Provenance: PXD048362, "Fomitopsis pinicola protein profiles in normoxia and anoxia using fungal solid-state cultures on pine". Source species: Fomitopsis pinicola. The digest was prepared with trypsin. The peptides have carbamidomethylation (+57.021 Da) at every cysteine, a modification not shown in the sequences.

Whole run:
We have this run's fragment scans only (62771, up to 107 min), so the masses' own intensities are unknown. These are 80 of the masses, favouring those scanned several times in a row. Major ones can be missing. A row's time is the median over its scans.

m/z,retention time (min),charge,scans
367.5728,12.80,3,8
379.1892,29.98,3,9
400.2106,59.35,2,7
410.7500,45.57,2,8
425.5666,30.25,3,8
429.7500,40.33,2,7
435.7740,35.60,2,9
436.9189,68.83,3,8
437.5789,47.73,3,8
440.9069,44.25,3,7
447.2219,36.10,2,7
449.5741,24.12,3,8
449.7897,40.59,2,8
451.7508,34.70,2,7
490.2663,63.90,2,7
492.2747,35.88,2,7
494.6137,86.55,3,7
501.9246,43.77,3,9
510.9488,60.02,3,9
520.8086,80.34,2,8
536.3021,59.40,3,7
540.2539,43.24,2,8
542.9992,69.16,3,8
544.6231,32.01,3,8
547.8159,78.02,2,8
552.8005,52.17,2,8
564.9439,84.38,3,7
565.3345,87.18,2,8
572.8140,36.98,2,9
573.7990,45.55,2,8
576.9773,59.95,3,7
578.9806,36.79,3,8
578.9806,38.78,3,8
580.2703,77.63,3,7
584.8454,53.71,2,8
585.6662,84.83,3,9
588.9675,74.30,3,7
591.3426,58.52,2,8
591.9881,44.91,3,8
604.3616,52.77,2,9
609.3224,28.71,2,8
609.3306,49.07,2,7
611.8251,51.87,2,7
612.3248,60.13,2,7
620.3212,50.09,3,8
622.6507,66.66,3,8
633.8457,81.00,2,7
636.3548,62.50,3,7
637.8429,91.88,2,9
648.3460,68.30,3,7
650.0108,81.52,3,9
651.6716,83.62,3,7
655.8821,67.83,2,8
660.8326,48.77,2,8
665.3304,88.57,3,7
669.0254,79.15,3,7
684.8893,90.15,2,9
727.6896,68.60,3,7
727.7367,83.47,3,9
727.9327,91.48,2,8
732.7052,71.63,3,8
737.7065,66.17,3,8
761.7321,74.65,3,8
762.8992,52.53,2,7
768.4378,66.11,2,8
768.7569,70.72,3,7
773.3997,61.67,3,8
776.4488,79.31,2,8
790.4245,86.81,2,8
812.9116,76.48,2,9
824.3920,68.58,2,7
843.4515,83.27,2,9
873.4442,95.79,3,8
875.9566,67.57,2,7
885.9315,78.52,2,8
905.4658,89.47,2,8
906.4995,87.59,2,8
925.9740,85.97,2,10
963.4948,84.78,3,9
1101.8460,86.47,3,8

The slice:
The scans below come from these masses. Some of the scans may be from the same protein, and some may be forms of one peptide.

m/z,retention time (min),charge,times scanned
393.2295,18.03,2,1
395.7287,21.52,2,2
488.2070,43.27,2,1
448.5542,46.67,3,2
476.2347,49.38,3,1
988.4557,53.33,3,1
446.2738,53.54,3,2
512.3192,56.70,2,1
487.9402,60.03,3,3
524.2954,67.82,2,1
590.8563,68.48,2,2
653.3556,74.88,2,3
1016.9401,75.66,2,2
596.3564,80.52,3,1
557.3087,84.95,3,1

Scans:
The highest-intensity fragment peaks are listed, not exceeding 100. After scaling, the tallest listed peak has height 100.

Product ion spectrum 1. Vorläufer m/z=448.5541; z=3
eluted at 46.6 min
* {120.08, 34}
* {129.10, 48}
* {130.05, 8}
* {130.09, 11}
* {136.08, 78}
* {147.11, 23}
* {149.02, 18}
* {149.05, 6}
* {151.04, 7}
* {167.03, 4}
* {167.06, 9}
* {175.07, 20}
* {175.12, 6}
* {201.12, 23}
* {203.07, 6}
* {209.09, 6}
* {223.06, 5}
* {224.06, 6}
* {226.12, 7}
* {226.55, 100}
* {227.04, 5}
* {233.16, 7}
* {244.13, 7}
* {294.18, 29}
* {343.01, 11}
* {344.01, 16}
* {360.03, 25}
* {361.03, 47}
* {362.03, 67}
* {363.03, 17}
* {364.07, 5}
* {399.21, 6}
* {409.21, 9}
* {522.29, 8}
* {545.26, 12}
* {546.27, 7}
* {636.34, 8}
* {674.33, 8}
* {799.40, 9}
Potential peptides:
  DSDKVYNLDFK (confidence 0.99)
Explained peaks: Imm-F 120.08 | y1-H2O 129.10 | y1-NH3 130.09 | Imm-Y 136.08 | y1 147.11 | a2 175.07 | b2 203.07 | y2 294.18 | y3 409.21 | y4 522.29 | b5 545.26 | y5 636.34 | y6 799.40

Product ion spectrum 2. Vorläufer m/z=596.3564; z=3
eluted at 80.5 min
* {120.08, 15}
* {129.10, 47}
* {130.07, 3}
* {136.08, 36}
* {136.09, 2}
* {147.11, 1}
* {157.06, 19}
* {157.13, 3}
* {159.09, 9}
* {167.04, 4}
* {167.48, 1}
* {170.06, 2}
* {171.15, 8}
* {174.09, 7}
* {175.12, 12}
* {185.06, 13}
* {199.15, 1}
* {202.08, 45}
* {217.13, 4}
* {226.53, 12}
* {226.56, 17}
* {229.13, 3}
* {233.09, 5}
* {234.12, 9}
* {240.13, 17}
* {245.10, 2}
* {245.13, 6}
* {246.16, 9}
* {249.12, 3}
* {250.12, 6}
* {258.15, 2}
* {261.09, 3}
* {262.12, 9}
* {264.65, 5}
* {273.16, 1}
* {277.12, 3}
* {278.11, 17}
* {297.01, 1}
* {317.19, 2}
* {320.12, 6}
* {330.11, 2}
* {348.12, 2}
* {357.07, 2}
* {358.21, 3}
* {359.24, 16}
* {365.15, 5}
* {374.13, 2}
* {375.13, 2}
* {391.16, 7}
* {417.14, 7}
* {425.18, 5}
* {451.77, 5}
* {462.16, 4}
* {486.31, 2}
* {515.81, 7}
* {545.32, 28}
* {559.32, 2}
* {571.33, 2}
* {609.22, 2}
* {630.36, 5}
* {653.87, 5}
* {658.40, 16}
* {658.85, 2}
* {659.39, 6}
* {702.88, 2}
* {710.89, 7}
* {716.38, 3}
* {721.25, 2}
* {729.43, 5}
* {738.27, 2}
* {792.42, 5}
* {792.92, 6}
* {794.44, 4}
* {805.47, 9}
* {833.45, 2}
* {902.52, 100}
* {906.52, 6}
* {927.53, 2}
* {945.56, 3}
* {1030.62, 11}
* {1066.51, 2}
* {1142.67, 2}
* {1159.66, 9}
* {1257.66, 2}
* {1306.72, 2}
Potential peptides:
  AIIVHPSNLLVALEAAR (confidence 0.90)
Explained peaks: a2 157.13 | y1 175.12 | y2-NH3 229.13 | y2 246.16 | y3 317.19 | y5 559.32 | y6 630.36 | y7 729.43 | b9 945.56

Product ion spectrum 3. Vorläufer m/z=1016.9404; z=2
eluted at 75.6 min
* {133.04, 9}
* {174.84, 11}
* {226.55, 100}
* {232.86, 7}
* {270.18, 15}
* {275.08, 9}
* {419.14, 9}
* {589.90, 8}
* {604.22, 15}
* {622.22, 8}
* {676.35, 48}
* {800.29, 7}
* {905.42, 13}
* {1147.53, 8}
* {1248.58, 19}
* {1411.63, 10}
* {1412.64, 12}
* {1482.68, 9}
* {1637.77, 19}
Potential peptides:
  EFCNAYTELNDPFEQR (confidence 0.90)
Explained peaks: Imm-C(cam) 133.04 | b3-H2O 419.14 | b5-H2O 604.22 | b5 622.22 | y5 676.35 | y7 905.42 | y9 1147.53 | y10 1248.58 | y11 1411.63 | y12 1482.68

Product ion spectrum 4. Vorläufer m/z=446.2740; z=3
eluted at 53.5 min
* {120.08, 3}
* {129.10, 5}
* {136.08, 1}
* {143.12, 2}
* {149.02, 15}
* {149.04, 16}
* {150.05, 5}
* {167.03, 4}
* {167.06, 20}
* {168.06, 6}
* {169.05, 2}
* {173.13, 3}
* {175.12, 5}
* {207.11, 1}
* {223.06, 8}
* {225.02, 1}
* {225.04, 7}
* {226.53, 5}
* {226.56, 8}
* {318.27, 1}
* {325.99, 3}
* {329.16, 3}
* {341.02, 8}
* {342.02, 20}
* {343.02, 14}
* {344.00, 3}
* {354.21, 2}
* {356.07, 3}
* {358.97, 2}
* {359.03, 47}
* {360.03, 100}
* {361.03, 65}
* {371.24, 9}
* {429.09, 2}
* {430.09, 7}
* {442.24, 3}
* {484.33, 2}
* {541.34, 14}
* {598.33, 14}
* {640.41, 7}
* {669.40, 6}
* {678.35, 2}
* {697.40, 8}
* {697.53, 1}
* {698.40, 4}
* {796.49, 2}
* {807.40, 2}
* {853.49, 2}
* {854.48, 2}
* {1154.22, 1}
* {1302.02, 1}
Potential peptides:
  RGDIVGVVGIPVR (confidence 0.90)
Explained peaks: y1 175.12 | b3 329.16 | y3-NH3 354.21 | y3 371.24 | b4 442.24 | y4 484.33 | y5 541.34 | b6 598.33 | y6 640.41 | a7 669.40 | b7 697.40 | y8 796.49 | b9 853.49

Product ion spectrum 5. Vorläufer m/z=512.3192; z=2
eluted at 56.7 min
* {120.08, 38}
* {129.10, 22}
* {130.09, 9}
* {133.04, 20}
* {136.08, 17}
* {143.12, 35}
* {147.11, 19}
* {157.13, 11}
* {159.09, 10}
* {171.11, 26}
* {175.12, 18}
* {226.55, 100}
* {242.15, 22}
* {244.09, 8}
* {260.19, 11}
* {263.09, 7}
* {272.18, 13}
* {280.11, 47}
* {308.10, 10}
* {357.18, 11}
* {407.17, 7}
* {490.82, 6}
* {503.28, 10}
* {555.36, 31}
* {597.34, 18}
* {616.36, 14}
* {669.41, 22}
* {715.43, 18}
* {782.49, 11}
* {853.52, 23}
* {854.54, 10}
Potential peptides:
  AVAINPLLGR (confidence 0.99)
Explained peaks: a2 143.12 | b2 171.11 | y1 175.12 | b3 242.15 | y5 555.36 | y6 669.41 | y7 782.49 | y8 853.52
Likely interfering peptide: CFVLNELK, 2+, precursor 511.77. Ions: y1 147.11 | b2 308.10 | b3 407.17 | y4 503.28 | y5 616.36 | y6 715.43

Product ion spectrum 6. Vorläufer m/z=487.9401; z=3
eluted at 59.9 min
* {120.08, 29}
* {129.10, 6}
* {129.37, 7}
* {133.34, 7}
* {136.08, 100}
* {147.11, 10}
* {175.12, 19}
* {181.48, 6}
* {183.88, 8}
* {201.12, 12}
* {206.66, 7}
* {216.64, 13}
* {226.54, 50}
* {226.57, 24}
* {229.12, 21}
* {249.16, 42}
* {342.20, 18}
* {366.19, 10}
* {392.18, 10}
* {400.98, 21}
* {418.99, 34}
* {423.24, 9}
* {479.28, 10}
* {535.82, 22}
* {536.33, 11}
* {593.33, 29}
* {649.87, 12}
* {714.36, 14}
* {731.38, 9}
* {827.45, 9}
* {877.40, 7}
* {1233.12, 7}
Potential peptides:
  YLDLIISPDTRR (confidence 0.99)
Explained peaks: Imm-Y 136.08 | y1 175.12 | int. IS 201.12 | y3++ 216.64 | int. LD 229.12 | a2 249.16 | int. LDL 342.20 | y6++ 366.19 | b3 392.18 | y8++ 479.28 | y9++ 535.82 | y10++ 593.33 | y11++ 649.87 | y6-NH3 714.36 | y6 731.38

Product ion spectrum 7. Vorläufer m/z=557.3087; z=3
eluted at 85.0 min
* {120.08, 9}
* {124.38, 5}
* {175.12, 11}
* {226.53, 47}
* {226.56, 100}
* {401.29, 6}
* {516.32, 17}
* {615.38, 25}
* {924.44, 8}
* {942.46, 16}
Potential peptides:
  EAVREVEEIVDILR (confidence 0.90)
Explained peaks: y1 175.12 | y3 401.29 | y4 516.32 | y5 615.38 | b8-H2O 924.44 | b8 942.46

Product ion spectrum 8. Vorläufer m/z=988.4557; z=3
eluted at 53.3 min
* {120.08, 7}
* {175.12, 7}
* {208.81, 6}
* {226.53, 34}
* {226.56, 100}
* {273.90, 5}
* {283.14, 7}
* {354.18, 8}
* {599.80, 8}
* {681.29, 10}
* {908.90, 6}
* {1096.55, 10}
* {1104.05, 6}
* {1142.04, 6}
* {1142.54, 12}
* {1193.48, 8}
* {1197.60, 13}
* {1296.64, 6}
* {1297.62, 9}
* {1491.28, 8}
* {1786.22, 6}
Potential peptides:
  APANPDDPGEGDGFAGQAVTNSNEGHGLLR (confidence 0.60)
  something else (confidence 0.40)
Explained peaks: Imm-F 120.08 | y1 175.12 | int. PAN 283.14 | b4 354.18 | b7 681.29 | y10 1096.55 | y23++ 1142.04 | y23++ iso1 1142.54 | b13 1193.48 | y11 1197.60

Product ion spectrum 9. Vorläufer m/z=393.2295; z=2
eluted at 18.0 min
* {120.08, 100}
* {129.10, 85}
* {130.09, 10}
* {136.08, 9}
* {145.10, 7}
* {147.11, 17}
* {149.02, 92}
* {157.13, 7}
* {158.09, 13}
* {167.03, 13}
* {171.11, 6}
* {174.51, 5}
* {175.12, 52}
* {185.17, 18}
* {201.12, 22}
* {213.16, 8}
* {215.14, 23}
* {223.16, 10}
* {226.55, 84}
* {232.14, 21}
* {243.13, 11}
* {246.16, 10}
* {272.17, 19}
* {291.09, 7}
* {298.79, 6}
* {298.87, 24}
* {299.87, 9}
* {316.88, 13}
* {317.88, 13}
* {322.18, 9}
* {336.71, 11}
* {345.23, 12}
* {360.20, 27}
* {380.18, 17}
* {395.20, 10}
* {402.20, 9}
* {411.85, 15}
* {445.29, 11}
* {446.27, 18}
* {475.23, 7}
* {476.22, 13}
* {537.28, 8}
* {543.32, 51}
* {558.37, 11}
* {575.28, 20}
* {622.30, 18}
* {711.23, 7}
Potential peptides:
  ELPGNKK (confidence 0.50)
  ELPTVAR (confidence 0.10)
  something else (confidence 0.40)
More than one peptide fits the precursor and some of the fragments.
Explained peaks (first sequence): y1-H2O 129.10 | y1-NH3 130.09 | y1 147.11 | a2 215.14 | b2 243.13 | y5++ 272.17 | y4 446.27 | y5 543.32

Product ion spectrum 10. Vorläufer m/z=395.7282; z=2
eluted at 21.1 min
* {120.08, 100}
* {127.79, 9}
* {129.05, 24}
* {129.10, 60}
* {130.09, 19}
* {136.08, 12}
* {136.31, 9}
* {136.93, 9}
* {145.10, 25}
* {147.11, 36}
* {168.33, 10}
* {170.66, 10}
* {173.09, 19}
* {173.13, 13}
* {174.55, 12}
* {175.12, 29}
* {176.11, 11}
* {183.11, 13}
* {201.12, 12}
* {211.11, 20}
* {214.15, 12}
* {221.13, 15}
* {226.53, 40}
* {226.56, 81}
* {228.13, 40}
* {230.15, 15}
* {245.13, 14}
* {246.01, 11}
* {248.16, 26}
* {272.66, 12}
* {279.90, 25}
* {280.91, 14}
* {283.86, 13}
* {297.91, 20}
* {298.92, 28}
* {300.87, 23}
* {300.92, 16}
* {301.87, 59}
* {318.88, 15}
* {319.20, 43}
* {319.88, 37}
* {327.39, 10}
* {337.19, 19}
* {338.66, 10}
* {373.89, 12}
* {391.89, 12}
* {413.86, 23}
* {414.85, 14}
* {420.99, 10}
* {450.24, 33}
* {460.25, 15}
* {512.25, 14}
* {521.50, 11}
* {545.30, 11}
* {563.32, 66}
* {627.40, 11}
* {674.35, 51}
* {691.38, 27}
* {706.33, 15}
Potential peptides:
  VQIMATK (confidence 0.99)
Explained peaks: y1-H2O 129.10 | y1-NH3 130.09 | y1 147.11 | b2-NH3 211.11 | b2 228.13 | y2-H2O 230.15 | y2 248.16 | y3 319.20 | y6-H2O++ 337.19 | y4 450.24 | y5 563.32 | y6-NH3 674.35 | y6 691.38

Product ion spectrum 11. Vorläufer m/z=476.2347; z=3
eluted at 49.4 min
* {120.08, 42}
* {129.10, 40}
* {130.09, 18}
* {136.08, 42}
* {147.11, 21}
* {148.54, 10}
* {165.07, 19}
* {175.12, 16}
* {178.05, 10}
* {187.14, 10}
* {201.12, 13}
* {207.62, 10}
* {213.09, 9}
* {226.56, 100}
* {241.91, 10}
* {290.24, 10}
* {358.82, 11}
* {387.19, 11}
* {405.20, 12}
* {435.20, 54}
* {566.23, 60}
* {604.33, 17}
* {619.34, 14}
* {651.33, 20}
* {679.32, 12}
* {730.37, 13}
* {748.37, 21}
Potential peptides:
  RYDMIETLEEK (confidence 0.99)
Explained peaks: y1-H2O 129.10 | y1-NH3 130.09 | Imm-Y 136.08 | y1 147.11 | y3-H2O 387.19 | y3 405.20 | b3 435.20 | b4 566.23 | y5 619.34 | a5 651.33 | b5 679.32 | y6-H2O 730.37 | y6 748.37

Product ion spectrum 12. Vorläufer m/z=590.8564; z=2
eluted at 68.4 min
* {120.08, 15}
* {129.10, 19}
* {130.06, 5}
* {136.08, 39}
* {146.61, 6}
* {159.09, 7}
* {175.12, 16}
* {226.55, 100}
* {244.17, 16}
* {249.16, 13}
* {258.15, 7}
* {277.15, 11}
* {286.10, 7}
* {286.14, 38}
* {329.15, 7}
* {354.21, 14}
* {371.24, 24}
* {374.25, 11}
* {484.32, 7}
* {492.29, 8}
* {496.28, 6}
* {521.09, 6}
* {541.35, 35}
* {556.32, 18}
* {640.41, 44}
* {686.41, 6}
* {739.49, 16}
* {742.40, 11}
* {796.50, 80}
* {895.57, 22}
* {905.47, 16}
Compared with scan 4, this peptide measures about 156.10 Da lighter. The peaks in common include scan 4's y1, y3, y4, y5, y6 and y8. Shifted by that mass: that scan's b4 to 286.14 (b3 here).
Potential peptides:
  GDIVGVVGIPVR (confidence 0.99)
Explained peaks: y1 175.12 | a3 258.15 | b3 286.14 | y3-NH3 354.21 | y3 371.24 | y4 484.32 | y5 541.35 | y6 640.41 | y7 739.49 | y8 796.50 | y9 895.57

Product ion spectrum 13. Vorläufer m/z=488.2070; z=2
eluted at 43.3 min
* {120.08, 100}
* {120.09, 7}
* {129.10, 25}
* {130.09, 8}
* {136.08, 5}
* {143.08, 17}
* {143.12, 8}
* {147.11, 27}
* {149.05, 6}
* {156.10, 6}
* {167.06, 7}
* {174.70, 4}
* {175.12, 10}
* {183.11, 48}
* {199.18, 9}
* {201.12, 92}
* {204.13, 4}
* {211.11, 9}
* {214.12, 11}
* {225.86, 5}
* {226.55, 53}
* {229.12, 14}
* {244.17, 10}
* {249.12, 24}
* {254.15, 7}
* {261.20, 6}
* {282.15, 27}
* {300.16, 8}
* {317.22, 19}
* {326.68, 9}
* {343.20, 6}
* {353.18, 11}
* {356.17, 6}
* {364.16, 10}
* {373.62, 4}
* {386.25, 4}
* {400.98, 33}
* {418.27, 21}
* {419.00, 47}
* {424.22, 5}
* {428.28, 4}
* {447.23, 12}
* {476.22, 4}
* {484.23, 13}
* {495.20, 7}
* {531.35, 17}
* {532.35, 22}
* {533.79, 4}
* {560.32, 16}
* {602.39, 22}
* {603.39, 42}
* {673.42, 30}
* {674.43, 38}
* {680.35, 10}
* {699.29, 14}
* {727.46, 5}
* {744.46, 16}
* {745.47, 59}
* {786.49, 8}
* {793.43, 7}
Potential peptides:
  FEGFMCGK (confidence 0.99)
Explained peaks: Imm-F 120.08 | y1-H2O 129.10 | y1-NH3 130.09 | y1 147.11 | y2 204.13 | a2 249.12 | y3 364.16 | y4 495.20 | y6 699.29
Likely interfering peptide: EVAAALTGLK, 2+, precursor 486.79. Ions: b2 229.12 | b3 300.16 | y3 317.22 | y4 418.27 | y5 531.35 | y8 744.46

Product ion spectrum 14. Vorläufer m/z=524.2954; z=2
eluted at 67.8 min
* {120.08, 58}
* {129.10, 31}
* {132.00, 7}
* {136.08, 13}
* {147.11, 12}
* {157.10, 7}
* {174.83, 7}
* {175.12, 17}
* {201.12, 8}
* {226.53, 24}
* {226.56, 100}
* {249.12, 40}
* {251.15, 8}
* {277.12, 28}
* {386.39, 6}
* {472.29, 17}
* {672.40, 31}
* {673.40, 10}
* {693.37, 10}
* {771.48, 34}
Potential peptides:
  FEVSISIPR (confidence 0.90)
Explained peaks: Imm-F 120.08 | y1 175.12 | int. SI 201.12 | a2 249.12 | b2 277.12 | y4 472.29 | y6 672.40 | y7 771.48

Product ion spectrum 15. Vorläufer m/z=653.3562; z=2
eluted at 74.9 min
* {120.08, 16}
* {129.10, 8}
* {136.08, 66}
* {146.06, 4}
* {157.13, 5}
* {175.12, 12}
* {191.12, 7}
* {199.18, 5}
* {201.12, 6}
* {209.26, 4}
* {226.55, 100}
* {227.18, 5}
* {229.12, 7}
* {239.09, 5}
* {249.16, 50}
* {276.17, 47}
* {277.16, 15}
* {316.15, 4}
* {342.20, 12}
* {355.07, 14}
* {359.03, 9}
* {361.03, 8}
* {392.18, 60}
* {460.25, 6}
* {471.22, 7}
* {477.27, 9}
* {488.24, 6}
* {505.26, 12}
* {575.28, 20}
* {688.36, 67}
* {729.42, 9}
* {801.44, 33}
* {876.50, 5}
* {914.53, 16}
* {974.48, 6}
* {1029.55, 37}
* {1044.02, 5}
Relative to scan 6, this peptide measures about 156.10 Da lighter. Recurring here: scan 6's b3 and y1. Moved by the same mass: scan 6's y6 to 575.28 (y5 here).
Potential peptides:
  YLDLIISPDTR (confidence 0.99)
Explained peaks: Imm-Y 136.08 | y1 175.12 | int. LI-CO 199.18 | int. IS 201.12 | int. LI 227.18 | int. LD 229.12 | a2 249.16 | y2 276.17 | b2 277.16 | int. LDL 342.20 | b3 392.18 | y4-NH3 471.22 | a4 477.27 | y4 488.24 | b4 505.26 | y5 575.28 | y6 688.36 | y7 801.44 | y8 914.53 | y9 1029.55

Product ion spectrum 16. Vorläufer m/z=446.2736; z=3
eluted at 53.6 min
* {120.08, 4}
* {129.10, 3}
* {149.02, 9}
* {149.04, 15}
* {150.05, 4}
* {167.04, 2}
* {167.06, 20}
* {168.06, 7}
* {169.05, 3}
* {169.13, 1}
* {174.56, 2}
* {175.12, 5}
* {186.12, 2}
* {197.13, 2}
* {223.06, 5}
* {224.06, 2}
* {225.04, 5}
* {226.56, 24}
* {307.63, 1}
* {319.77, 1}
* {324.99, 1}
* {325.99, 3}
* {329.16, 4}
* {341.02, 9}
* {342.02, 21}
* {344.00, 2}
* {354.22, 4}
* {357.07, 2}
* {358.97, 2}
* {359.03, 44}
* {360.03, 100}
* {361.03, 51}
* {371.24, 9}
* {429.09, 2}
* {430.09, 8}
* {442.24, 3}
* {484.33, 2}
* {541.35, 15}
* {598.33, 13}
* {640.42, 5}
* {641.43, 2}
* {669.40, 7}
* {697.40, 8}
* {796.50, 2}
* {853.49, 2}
The same precursor as scan 4 and at about the same time. Recurring here: scan 4's b7, b9, y1, y3, y4, y5, y6 and y8.
Potential peptides:
  RGDIVGVVGIPVR (confidence 0.99)
Explained peaks: y1 175.12 | y3++ 186.12 | b3 329.16 | y3-NH3 354.22 | y3 371.24 | b4 442.24 | y4 484.33 | y5 541.35 | b6 598.33 | y6 640.42 | a7 669.40 | b7 697.40 | y8 796.50 | b9 853.49

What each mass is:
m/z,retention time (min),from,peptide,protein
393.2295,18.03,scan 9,ELPGNKK (uncertain),-
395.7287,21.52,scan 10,VQIMATK,Lysine--tRNA ligase (S8DX32)
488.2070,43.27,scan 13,FEGFMCGK,Lysine--tRNA ligase (S8DX32)
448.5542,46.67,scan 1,DSDKVYNLDFK,Lysine--tRNA ligase (S8DX32)
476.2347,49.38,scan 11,RYDMIETLEEK,Lysine--tRNA ligase (S8DX32)
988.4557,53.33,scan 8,APANPDDPGEGDGFAGQAVTNSNEGHGLLR (uncertain),"Uncharacterized protein (S8FHC9), if the peptide is right"
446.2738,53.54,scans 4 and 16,RGDIVGVVGIPVR,Lysine--tRNA ligase (S8DX32)
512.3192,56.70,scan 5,AVAINPLLGR,Uncharacterized protein (S8FHC9)
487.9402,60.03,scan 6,YLDLIISPDTRR,Lysine--tRNA ligase (S8DX32)
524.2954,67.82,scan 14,FEVSISIPR,Lysine--tRNA ligase (S8DX32)
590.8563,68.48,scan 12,GDIVGVVGIPVR,Lysine--tRNA ligase (S8DX32)
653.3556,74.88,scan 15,YLDLIISPDTR,Lysine--tRNA ligase (S8DX32)
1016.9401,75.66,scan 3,EFCNAYTELNDPFEQR,Lysine--tRNA ligase (S8DX32)
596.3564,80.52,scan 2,AIIVHPSNLLVALEAAR,Acetyl-CoA synthetase-like protein (S8FAR9)
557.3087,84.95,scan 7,EAVREVEEIVDILR,Uncharacterized protein (S8FHC9)

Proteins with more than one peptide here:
- Scans 1, 3, 4, 6, 10, 11, 12, 13, 14, 15 and 16: 10 peptides of Lysine--tRNA ligase (FOMPIDRAFT_1025114, S8DX32, Fomitopsis schrenkii). These scans cover residues 88-96, 145-151, 169-181, 222-233, 371-381, 386-396 and 479-502 of its 582 residues.
- Scans 5 and 7: 2 peptides of Uncharacterized protein (FOMPIDRAFT_72045, S8FHC9, Fomitopsis schrenkii). These scans cover residues 551-560 and 803-816 of its 865 residues. Scan 8 may belong here too.